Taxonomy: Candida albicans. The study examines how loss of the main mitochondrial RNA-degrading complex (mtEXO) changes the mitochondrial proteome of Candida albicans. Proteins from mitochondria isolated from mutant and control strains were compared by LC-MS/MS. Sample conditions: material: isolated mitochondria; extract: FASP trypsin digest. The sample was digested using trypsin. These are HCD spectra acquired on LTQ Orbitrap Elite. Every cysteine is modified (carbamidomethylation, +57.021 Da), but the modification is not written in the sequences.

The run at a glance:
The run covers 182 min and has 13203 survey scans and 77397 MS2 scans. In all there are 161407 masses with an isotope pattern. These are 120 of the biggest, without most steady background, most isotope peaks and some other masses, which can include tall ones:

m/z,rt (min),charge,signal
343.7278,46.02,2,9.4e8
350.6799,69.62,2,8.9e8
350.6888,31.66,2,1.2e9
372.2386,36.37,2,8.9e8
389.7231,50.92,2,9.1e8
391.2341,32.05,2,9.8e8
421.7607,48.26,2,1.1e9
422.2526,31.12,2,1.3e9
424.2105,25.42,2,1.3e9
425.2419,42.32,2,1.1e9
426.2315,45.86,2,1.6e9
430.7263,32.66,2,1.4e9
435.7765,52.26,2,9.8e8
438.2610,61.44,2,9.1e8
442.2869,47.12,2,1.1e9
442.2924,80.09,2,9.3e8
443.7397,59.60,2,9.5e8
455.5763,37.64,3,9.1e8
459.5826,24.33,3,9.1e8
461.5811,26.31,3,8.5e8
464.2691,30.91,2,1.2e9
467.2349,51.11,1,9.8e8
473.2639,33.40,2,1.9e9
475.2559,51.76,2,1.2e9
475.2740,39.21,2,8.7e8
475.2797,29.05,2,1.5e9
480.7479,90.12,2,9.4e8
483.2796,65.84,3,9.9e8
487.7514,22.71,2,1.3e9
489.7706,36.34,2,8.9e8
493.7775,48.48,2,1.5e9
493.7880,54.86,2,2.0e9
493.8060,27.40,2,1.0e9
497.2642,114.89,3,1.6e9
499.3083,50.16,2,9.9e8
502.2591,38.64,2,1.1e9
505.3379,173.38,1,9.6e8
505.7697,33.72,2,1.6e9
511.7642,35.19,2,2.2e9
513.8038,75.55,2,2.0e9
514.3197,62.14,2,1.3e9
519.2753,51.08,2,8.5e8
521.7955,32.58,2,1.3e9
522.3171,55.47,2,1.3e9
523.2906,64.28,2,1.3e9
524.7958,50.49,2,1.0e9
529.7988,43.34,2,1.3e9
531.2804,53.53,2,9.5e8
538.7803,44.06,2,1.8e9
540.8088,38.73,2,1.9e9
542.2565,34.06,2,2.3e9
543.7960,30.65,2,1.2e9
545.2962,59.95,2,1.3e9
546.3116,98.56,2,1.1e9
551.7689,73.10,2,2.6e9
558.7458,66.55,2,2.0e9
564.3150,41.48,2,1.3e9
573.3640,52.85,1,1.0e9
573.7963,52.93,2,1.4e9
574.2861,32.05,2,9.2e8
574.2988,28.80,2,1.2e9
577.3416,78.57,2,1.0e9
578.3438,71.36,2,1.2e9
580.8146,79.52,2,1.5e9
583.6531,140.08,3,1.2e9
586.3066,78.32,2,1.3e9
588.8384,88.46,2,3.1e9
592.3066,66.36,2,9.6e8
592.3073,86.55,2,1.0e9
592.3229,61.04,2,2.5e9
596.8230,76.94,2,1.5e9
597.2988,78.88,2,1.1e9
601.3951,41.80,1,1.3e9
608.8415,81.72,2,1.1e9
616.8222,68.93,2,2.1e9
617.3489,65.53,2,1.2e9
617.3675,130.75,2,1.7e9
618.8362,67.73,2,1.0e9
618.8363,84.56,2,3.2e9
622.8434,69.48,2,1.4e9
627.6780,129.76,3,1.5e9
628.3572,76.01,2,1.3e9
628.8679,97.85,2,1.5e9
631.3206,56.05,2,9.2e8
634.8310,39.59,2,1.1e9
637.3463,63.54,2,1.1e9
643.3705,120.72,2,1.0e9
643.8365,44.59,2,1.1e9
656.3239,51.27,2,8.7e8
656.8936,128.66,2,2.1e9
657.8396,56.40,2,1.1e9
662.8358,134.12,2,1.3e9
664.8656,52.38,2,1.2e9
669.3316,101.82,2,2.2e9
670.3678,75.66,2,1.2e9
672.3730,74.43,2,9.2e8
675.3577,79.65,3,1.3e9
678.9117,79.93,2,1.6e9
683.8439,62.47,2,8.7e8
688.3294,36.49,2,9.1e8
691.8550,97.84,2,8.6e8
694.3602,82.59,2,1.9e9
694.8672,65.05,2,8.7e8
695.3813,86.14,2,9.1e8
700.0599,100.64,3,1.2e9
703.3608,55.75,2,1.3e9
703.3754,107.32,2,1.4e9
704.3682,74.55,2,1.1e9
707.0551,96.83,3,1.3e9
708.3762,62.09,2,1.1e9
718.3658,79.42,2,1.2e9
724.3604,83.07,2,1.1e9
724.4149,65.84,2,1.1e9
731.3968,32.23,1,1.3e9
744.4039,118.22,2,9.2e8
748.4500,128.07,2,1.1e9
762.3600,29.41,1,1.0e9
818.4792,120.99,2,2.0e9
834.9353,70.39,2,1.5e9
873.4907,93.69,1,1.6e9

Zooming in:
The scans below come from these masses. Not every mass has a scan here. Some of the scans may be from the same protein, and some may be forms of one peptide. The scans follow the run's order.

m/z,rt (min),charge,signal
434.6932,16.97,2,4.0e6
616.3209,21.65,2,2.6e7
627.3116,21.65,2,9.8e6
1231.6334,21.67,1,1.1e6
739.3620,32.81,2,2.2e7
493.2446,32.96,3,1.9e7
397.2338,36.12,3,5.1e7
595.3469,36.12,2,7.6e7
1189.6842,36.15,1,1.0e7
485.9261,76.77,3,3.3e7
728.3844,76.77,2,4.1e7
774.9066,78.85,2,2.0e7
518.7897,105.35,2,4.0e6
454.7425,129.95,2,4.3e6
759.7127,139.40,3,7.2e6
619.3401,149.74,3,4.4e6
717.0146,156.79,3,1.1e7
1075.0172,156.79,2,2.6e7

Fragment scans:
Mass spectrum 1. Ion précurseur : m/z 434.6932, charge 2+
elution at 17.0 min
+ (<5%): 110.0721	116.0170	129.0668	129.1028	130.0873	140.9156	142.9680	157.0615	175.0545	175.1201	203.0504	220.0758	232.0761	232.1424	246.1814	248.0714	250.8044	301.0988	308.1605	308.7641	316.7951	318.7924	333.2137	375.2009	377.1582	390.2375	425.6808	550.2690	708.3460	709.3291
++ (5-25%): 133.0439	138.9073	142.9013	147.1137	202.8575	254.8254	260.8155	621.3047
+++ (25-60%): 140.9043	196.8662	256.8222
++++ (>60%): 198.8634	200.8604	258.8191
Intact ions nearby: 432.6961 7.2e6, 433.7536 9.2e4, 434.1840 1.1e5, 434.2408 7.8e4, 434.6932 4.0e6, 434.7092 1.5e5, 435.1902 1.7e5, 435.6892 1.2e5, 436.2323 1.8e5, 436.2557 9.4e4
Ions assigned: 133.04 -> a1 | 147.11 -> y1 | 621.30 -> y6 | 220.08 -> a2 | 550.27 -> y5 | 129.10 -> y1-H2O | 708.35 -> y7 | 390.24 -> y4 | 130.09 -> y1-NH3 | 425.68 -> p-H2O 2+ | 246.18 -> y2 | 248.07 -> b2 | 301.10 -> b3-H2O | 333.21 -> y3
Peptide: CSACGSVK
Conf.: 90%
Protein: Large ribosomal subunit protein bL32m (CAALFM_CR04580WA, Q5A6K5)

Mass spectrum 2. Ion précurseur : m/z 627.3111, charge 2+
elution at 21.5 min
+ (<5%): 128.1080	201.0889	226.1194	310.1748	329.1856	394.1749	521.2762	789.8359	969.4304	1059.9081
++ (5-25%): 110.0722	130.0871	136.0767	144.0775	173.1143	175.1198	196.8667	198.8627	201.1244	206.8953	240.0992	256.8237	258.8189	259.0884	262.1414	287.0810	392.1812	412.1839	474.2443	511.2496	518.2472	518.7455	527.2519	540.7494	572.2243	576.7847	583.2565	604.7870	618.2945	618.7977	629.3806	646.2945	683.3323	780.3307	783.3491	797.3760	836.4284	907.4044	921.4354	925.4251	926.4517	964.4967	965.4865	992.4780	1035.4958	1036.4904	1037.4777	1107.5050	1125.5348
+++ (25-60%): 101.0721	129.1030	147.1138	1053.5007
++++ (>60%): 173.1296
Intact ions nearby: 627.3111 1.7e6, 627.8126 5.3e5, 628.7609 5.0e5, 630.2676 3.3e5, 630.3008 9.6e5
Ions assigned: nothing assigned
Peptide: unknown

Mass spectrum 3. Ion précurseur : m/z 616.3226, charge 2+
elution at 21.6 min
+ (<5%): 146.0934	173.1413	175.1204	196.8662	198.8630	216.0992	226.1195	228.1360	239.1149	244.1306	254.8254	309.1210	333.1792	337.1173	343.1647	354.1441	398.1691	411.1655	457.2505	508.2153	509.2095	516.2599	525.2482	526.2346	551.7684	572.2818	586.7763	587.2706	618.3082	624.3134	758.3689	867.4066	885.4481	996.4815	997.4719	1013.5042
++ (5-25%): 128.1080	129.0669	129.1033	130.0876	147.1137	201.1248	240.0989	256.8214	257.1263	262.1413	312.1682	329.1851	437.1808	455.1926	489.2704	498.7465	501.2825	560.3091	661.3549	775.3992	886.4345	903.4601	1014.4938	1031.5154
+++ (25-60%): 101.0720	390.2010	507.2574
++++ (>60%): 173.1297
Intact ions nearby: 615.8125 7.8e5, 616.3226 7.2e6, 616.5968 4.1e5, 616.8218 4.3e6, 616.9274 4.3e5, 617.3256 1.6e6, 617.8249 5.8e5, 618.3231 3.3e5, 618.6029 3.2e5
Ions assigned: 173.13 -> a2 | 390.20 -> y4 | 101.07 -> Imm-Q | 507.26 -> y10-H2O 2+ | 775.40 -> y8 | 201.12 -> b2 | 489.27 -> y5 | 1014.49 -> y10-NH3 | 903.46 -> y9 | 560.31 -> y6 | 262.14 -> y2 | 129.10 -> y1-H2O | 1031.52 -> y10 | 661.35 -> y7 | 147.11 -> y1 | 886.43 -> y9-NH3 | 329.19 -> b3 | 257.13 -> int(QQ) | 129.07 -> int(GA) | 130.09 -> y1-NH3 | 333.18 -> y3 | 885.45 -> y9-H2O | 216.10 -> int(NT) | 228.14 -> int(VQ) | 758.37 -> y8-NH3 | 1013.50 -> y10-H2O | 244.13 -> y2-H2O | 516.26 -> y10 2+ | 343.16 -> int(VGAD)
Peptide: TVQQNTAVGADK
Conf.: 99%
Protein: Large ribosomal subunit protein uL23m (MRP20, A0A1D8PCJ1)

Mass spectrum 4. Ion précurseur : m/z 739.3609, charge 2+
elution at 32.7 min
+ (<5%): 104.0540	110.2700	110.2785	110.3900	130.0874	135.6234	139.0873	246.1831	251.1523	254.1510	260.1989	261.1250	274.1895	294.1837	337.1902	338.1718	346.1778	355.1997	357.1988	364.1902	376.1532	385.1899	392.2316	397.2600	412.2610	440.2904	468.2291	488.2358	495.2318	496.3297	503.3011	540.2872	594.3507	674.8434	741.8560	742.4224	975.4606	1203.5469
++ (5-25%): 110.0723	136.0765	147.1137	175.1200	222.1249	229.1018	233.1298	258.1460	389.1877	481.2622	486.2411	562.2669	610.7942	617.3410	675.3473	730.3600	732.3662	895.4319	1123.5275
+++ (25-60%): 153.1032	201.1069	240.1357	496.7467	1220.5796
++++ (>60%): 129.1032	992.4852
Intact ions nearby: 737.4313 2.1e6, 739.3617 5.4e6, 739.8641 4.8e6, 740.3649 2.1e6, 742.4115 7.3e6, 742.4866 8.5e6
Ions assigned: 992.49 -> y8 | 1220.58 -> y10 | 496.75 -> y8 2+ | 201.11 -> int(PM-CO) | 240.14 -> b2-H2O | 229.10 -> int(PM) | 617.34 -> y5 | 732.37 -> y6 | 1123.53 -> y9 | 895.43 -> y7 | 175.12 -> y1 | 258.15 -> b2 | 610.79 -> y10 2+ | 233.13 -> int(PY-CO) | 486.24 -> b4 | 730.36 -> p-H2O 2+ | 136.08 -> Imm-Y | 562.27 -> y9 2+ | 468.23 -> b4-H2O | 674.84 -> y11 2+ | 355.20 -> b3 | 376.15 -> int(PYD) | 975.46 -> y8-NH3 | 337.19 -> b3-H2O | 261.13 -> int(PY) | 104.05 -> Imm-M | 274.19 -> y2 | 488.24 -> y8-NH3 2+ | 338.17 -> b3-NH3 | 503.30 -> y4 | 357.20 -> int(KPM) | 1203.55 -> y10-NH3
Peptide: EKPMPYDNTQVR
Conf.: 99%
Protein: Large ribosomal subunit protein bL32m (CAALFM_CR04580WA, Q5A6K5)

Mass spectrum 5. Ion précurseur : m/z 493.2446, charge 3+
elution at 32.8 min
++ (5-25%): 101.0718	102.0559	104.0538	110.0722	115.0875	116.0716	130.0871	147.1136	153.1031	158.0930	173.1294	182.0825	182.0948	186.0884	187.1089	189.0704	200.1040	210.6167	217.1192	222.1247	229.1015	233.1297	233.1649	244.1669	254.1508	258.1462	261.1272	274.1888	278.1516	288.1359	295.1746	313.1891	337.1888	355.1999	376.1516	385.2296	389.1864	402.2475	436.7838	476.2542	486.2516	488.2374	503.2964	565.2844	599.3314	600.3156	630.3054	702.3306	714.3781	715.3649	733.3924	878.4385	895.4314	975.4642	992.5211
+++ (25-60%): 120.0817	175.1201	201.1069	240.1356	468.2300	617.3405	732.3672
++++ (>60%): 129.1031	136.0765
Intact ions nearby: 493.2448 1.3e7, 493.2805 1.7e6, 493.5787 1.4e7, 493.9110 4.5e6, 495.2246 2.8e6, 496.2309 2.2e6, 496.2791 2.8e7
The same neutral mass as scan 4, in a different charge state and at about the same time. Shared peaks include scan 4's b2, b3, y1, y2, y4, y5, y6 and y7.
Ions assigned: 136.08 -> Imm-Y | 175.12 -> y1 | 240.14 -> b2-H2O | 732.37 -> y6 | 617.34 -> y5 | 201.11 -> int(PM-CO) | 468.23 -> b4-H2O | 233.13 -> int(PY-CO) | 503.30 -> y4 | 402.25 -> y3 | 376.15 -> int(PYD) | 337.19 -> b3-H2O | 274.19 -> y2 | 229.10 -> int(PM) | 600.32 -> y5-NH3 | 355.20 -> b3 | 895.43 -> y7 | 258.15 -> b2 | 975.46 -> y8-NH3 | 565.28 -> b5-H2O | 104.05 -> Imm-M | 488.24 -> y8-NH3 2+ | 261.13 -> int(PY) | 158.09 -> y1-NH3 | 101.07 -> Imm-Q | 102.06 -> a1 | 599.33 -> y5-H2O
Peptide: EKPMPYDNTQVR
Conf.: 99%
Protein: Large ribosomal subunit protein bL32m (CAALFM_CR04580WA, Q5A6K5)

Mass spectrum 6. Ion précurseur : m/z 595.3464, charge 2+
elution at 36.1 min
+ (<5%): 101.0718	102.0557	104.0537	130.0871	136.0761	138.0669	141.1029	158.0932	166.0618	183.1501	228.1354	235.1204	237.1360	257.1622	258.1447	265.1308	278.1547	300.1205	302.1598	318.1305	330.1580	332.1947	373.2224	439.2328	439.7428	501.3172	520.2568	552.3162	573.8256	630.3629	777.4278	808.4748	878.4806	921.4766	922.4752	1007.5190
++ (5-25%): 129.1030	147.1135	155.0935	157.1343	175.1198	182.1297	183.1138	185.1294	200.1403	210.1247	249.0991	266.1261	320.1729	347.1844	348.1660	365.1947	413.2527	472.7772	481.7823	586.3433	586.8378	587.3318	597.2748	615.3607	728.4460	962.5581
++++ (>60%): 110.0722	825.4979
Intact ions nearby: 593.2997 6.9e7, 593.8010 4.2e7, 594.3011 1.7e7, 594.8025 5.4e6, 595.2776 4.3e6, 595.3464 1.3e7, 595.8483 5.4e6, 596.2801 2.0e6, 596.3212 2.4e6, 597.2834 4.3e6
Ions assigned: 110.07 -> Imm-H | 825.50 -> y7 | 175.12 -> y1 | 210.12 -> b2-H2O | 365.19 -> b3 | 347.18 -> b3-H2O | 962.56 -> y8 | 348.17 -> b3-NH3 | 481.78 -> y8 2+ | 200.14 -> a2 | 586.84 -> p-NH3 2+ | 413.25 -> y7 2+ | 615.36 -> y5 | 728.45 -> y6 | 586.34 -> p-H2O 2+ | 235.12 -> int(HP) | 101.07 -> a1 | 501.32 -> y4 | 237.14 -> int(VH) | 808.47 -> y7-NH3 | 228.14 -> b2 | 552.32 -> int(PINNI) | 257.16 -> y2-NH3 | 439.23 -> int(PINN) | 158.09 -> y1-NH3
Peptide: QVHPINNIVR
Conf.: 99%
Protein: Large ribosomal subunit protein bL32m (CAALFM_CR04580WA, Q5A6K5)

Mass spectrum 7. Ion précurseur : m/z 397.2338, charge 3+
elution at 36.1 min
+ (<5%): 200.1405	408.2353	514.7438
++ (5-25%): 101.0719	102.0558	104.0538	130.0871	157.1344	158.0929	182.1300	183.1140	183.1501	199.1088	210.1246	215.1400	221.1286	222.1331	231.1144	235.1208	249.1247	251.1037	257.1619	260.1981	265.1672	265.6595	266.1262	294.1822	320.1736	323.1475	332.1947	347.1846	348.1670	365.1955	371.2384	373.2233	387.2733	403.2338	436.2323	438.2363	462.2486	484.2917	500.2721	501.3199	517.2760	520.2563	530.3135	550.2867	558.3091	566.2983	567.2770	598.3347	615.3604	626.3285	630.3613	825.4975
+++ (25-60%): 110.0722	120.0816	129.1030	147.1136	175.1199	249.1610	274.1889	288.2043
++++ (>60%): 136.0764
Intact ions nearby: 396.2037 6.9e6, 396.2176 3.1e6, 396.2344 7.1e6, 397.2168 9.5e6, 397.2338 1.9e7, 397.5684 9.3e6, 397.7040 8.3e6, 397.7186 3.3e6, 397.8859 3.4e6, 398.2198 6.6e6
The same neutral mass as scan 6, at another charge and at about the same time. The peaks in common include scan 6's b3, y1, y4, y5 and y7.
Ions assigned: 175.12 -> y1 | 110.07 -> Imm-H | 274.19 -> y2 | 348.17 -> b3-NH3 | 615.36 -> y5 | 347.18 -> b3-H2O | 501.32 -> y4 | 387.27 -> y3 | 825.50 -> y7 | 257.16 -> y2-NH3 | 158.09 -> y1-NH3 | 365.20 -> b3 | 210.12 -> b2-H2O | 462.25 -> b4 | 598.33 -> y5-NH3 | 558.31 -> b5-NH3 | 101.07 -> a1 | 484.29 -> y4-NH3 | 200.14 -> a2
Peptide: QVHPINNIVR
Conf.: 99%
Protein: Large ribosomal subunit protein bL32m (CAALFM_CR04580WA, Q5A6K5)

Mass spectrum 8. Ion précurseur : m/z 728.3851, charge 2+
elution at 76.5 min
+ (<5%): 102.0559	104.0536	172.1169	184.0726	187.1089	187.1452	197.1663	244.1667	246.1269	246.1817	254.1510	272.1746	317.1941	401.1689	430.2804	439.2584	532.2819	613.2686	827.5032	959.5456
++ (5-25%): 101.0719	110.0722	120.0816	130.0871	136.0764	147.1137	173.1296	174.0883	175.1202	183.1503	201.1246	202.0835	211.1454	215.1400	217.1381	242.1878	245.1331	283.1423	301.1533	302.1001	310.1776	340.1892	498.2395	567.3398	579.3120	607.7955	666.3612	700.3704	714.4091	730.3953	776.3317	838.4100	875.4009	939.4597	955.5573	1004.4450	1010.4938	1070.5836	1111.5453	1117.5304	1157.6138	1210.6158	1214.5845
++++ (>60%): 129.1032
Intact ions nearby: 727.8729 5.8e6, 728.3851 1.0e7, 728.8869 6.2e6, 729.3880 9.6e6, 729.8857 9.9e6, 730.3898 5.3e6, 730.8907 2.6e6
Ions assigned: 129.10 -> y1-H2O | 1214.58 -> y10 | 147.11 -> y1 | 1004.45 -> y8 | 136.08 -> Imm-Y | 340.19 -> int(PLE) | 498.24 -> y4 | 607.80 -> y10 2+ | 776.33 -> y6 | 242.19 -> b2 | 875.40 -> y7 | 310.18 -> y2 | 1117.53 -> y9 | 130.09 -> y1-NH3 | 439.26 -> int(PLEV) | 613.27 -> y5 | 104.05 -> Imm-M | 102.06 -> Imm-E
Peptide: LKPLEVYDGMYK
Conf.: 99%
Protein: Large ribosomal subunit protein uL23m (MRP20, A0A1D8PCJ1)

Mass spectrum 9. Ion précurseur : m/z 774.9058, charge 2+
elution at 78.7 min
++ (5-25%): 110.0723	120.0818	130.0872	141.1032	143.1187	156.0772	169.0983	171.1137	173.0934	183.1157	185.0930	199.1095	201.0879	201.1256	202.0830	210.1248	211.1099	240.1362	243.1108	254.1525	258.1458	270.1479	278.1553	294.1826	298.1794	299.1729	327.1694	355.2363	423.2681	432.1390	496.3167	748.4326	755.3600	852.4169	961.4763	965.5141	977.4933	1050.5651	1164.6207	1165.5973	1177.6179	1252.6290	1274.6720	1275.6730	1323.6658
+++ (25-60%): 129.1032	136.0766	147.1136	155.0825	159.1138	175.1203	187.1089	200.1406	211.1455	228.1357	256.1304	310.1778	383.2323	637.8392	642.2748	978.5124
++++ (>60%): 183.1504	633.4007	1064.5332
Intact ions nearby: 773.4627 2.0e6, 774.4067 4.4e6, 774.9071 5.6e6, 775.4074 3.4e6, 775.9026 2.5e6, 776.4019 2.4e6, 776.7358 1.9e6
Ions assigned: nothing assigned
Peptide: unassigned

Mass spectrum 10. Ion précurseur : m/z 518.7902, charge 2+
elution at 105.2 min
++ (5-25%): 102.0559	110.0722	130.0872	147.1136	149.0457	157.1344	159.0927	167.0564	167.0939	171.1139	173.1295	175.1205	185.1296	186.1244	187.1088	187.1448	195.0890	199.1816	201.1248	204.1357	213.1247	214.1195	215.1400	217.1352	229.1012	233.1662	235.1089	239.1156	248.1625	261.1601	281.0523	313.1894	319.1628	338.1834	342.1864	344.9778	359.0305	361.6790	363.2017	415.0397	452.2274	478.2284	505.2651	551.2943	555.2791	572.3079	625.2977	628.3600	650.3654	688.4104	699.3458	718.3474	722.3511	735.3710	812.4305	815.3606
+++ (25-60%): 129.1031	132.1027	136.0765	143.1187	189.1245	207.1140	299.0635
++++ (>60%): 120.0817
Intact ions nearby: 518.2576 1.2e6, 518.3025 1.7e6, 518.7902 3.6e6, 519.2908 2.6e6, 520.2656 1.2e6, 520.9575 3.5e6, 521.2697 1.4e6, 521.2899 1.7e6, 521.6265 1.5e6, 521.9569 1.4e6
Ions assigned: 136.08 -> Imm-Y | 132.10 -> y1 | 189.12 -> y2 | 171.11 -> y2-H2O | 735.37 -> b6 | 102.06 -> Imm-E | 572.31 -> b5 | 555.28 -> b5-NH3 | 718.35 -> b6-NH3
Peptide: KSLENYLGL
Conf.: 90%
Protein: Large ribosomal subunit protein uL23m (MRP20, A0A1D8PCJ1)

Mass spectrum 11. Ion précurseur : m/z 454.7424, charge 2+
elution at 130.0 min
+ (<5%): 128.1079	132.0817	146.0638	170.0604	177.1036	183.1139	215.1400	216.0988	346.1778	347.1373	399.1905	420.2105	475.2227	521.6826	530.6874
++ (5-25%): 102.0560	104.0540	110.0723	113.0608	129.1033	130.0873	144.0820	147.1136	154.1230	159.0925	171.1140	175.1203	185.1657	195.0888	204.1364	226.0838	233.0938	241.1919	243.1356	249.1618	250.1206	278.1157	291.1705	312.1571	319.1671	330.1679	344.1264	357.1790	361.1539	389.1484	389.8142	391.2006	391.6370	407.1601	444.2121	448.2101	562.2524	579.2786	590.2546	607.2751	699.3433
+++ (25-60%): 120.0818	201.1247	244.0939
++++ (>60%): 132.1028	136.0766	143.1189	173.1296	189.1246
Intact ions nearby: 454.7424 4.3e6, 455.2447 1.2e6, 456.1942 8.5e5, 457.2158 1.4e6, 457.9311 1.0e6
Against scan 10, this peptide measures about 128.10 Da lighter. The peaks in common include scan 10's y1 and y2. Moved by the same mass: that scan's b5 to 444.21 (b4 here), b6 to 607.28 (b5 here).
Ions assigned: 132.10 -> y1 | 189.12 -> y2 | 173.13 -> a2 | 136.08 -> Imm-Y | 201.12 -> b2 | 244.09 -> int(EN) | 607.28 -> b5 | 171.11 -> y2-H2O | 226.08 -> int(EN-H2O) | 102.06 -> Imm-E | 444.21 -> b4 | 278.12 -> int(NY) | 250.12 -> int(NY-CO) | 407.16 -> int(ENY) | 330.17 -> b3 | 243.14 -> int(LE) | 312.16 -> b3-H2O | 389.15 -> int(ENY-H2O) | 357.18 -> int(LEN) | 590.25 -> b5-NH3 | 391.20 -> int(NYL) | 579.28 -> a5 | 183.11 -> b2-H2O | 216.10 -> int(EN-CO) | 215.14 -> int(LE-CO)
Peptide: SLENYLGL
Conf.: 99%
Protein: Large ribosomal subunit protein uL23m (MRP20, A0A1D8PCJ1)

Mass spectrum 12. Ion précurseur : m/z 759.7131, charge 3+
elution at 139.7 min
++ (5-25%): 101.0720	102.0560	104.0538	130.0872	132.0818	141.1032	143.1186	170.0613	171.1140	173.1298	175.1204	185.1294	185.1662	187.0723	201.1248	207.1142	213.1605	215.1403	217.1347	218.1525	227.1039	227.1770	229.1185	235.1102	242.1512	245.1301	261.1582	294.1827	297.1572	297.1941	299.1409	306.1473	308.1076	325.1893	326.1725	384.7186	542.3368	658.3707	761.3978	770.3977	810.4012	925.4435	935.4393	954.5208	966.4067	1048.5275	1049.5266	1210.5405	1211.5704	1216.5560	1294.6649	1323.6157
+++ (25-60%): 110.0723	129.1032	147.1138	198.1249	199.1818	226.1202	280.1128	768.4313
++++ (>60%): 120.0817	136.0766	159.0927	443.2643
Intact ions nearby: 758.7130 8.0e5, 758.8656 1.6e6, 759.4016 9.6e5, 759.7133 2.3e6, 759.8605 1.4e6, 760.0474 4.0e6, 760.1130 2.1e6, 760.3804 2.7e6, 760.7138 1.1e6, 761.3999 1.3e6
Ions assigned: 159.09 -> Imm-W | 120.08 -> Imm-F | 443.26 -> y4 | 768.43 -> y7 | 129.10 -> y1-H2O | 147.11 -> y1 | 384.72 -> y7 2+ | 966.41 -> b8 | 102.06 -> Imm-E | 201.12 -> y2-NH3 | 297.16 -> int(PQA) | 101.07 -> Imm-Q | 542.34 -> y5 | 104.05 -> Imm-M | 130.09 -> y1-NH3 | 1210.54 -> b10 | 954.52 -> y8 | 325.19 -> int(VPQ) | 1323.62 -> b11 | 218.15 -> y2 | 770.40 -> int(PFIWPE) | 326.17 -> int(PEV)
Peptide: KMTVDMMEPFIWPEVPQAK
Conf.: 90%
Protein: Large ribosomal subunit protein uL23m (MRP20, A0A1D8PCJ1)

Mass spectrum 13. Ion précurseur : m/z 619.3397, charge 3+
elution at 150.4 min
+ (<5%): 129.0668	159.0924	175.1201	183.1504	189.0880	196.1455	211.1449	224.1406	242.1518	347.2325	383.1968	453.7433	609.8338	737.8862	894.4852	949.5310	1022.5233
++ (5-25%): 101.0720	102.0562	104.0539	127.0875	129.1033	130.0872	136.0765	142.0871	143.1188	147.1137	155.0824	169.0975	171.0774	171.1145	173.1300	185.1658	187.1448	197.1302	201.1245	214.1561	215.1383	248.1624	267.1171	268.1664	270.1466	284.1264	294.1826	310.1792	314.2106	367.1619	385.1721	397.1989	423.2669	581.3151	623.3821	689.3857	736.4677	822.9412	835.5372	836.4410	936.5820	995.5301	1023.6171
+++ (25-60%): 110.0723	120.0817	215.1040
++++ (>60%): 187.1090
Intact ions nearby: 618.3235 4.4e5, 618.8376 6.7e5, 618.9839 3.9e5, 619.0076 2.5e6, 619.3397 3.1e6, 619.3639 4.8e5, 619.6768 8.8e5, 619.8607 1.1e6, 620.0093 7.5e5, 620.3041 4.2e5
Ions assigned: nothing assigned
Peptide: not identified

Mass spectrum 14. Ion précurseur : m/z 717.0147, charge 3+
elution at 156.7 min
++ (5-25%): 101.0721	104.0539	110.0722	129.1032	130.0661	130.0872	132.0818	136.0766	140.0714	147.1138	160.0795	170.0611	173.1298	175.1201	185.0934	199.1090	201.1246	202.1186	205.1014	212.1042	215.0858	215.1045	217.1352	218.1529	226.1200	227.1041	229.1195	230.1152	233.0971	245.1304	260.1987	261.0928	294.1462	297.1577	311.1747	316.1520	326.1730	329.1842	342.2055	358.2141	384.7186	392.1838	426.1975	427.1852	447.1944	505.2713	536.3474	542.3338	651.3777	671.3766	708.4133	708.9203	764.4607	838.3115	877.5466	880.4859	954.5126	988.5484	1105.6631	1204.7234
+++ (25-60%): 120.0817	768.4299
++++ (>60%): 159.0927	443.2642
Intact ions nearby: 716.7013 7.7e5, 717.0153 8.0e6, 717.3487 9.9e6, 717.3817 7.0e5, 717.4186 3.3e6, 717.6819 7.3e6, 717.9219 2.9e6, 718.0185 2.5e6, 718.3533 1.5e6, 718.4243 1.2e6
Against scan 12, this peptide measures about 128.10 Da lighter. The peaks in common include that scan's y1, y2, y4, y5, y7, y7 2+ and y8.
Ions assigned: 159.09 -> Imm-W | 443.26 -> y4 | 768.43 -> y7 | 120.08 -> Imm-F | 384.72 -> y7 2+ | 227.10 -> int(EP) | 226.12 -> int(PQ) | 245.13 -> int(PF) | 147.11 -> y1 | 542.33 -> y5 | 297.16 -> int(PQA) | 954.51 -> y8 | 129.10 -> y1-H2O | 201.12 -> y2-NH3 | 104.05 -> Imm-M | 101.07 -> Imm-Q | 217.14 -> int(PF-CO) | 130.09 -> y1-NH3 | 326.17 -> int(PEV) | 447.19 -> b4 | 671.38 -> y6 | 358.21 -> int(PFI) | 218.15 -> y2 | 199.11 -> int(EP-CO) | 233.10 -> b2 | 316.15 -> int(TVD) | 229.12 -> int(EV) | 215.09 -> b2-H2O | 205.10 -> a2 | 329.18 -> y3-NH3 | 261.09 -> int(ME) | 215.10 -> int(VD)
Peptide: MTVDMMEPFIWPEVPQAK
Conf.: 99%
Protein: Large ribosomal subunit protein uL23m (MRP20, A0A1D8PCJ1)
Probably mixed in: QTVDILIDYIIK (2+), giving 230.12 -> b2 | 260.20 -> y2 | 536.35 -> y4 | 651.38 -> y5 | 764.46 -> y6 | 877.55 -> y7 | 1105.66 -> y9 | 1204.72 -> y10

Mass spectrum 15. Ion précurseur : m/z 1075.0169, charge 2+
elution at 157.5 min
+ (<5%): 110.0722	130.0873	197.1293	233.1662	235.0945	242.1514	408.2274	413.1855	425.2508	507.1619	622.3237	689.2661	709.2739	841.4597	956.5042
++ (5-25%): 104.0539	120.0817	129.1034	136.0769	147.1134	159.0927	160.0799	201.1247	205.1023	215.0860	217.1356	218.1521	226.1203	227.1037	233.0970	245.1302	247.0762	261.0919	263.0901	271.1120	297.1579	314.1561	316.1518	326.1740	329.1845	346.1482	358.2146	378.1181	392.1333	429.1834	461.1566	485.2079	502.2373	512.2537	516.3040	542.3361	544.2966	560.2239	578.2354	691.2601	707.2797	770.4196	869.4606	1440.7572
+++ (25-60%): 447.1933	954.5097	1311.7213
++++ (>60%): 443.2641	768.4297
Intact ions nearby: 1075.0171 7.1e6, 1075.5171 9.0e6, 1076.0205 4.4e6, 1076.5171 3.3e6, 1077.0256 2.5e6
Same neutral mass as scan 14, at another charge. The peaks in common include that scan's b2, b4, y1, y2, y4, y5, y7 and y8.
Ions assigned: 443.26 -> y4 | 768.43 -> y7 | 1311.72 -> y11 | 954.51 -> y8 | 447.19 -> b4 | 358.21 -> int(PFI) | 226.12 -> int(PQ) | 316.15 -> int(TVD) | 245.13 -> int(PF) | 233.10 -> b2 | 104.05 -> Imm-M | 544.30 -> int(PFIW) | 215.09 -> b2-H2O | 542.34 -> y5 | 120.08 -> Imm-F | 297.16 -> int(PQA) | 578.24 -> b5 | 560.22 -> b5-H2O | 326.17 -> int(PEV) | 247.08 -> int(DM) | 378.12 -> int(DMM) | 205.10 -> a2 | 261.09 -> int(ME) | 159.09 -> Imm-W | 1440.76 -> y12 | 512.25 -> int(WPEV) | 218.15 -> y2 | 217.14 -> int(PF-CO) | 314.16 -> b3-H2O | 129.10 -> y1-H2O | 227.10 -> int(EP) | 429.18 -> b4-H2O | 392.13 -> int(MME) | 346.15 -> int(VDM) | 263.09 -> int(MM) | 147.11 -> y1 | 691.26 -> b6-H2O | 201.12 -> y2-NH3 | 329.18 -> y3-NH3 | 507.16 -> int(DMME) | 425.25 -> y4-H2O | 235.09 -> int(MM-CO) | 413.19 -> int(WPE) | 197.13 -> int(VP) | 130.09 -> y1-NH3 | 709.27 -> b6 | 622.32 -> int(PEVPQA)
Peptide: MTVDMMEPFIWPEVPQAK
Conf.: 99%
Protein: Large ribosomal subunit protein uL23m (MRP20, A0A1D8PCJ1)

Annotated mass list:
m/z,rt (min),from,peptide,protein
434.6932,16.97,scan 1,CSACGSVK,Large ribosomal subunit protein bL32m (Q5A6K5)
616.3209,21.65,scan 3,TVQQNTAVGADK,MRP20
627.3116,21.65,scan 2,unlabelled,-
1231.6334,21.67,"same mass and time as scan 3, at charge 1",TVQQNTAVGADK,MRP20
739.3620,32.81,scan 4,EKPMPYDNTQVR,Large ribosomal subunit protein bL32m (Q5A6K5)
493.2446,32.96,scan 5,EKPMPYDNTQVR,Large ribosomal subunit protein bL32m (Q5A6K5)
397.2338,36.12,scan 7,QVHPINNIVR,Large ribosomal subunit protein bL32m (Q5A6K5)
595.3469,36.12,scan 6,QVHPINNIVR,Large ribosomal subunit protein bL32m (Q5A6K5)
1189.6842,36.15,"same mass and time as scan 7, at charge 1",QVHPINNIVR,Large ribosomal subunit protein bL32m (Q5A6K5)
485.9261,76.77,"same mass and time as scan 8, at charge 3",LKPLEVYDGMYK,MRP20
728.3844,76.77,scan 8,LKPLEVYDGMYK,MRP20
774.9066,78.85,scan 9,unlabelled,-
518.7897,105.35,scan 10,KSLENYLGL,MRP20
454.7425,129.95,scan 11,SLENYLGL,MRP20
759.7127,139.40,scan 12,KMTVDMMEPFIWPEVPQAK,MRP20
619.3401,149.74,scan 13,unlabelled,-
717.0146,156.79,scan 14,MTVDMMEPFIWPEVPQAK,MRP20
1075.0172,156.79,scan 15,MTVDMMEPFIWPEVPQAK,MRP20

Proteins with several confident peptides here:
- Scans 1, 4, 5, 6 and 7: 3 peptides of Large ribosomal subunit protein bL32m (CAALFM_CR04580WA, Q5A6K5). These scans cover residues 95-112 and 180-191 of its 207 residues.
- Scans 3, 8, 10, 11, 12, 14 and 15: 6 peptides of Large ribosomal subunit protein uL23m (MRP20, A0A1D8PCJ1). These scans cover residues 195-213, 227-250 and 285-293 of its 293 residues.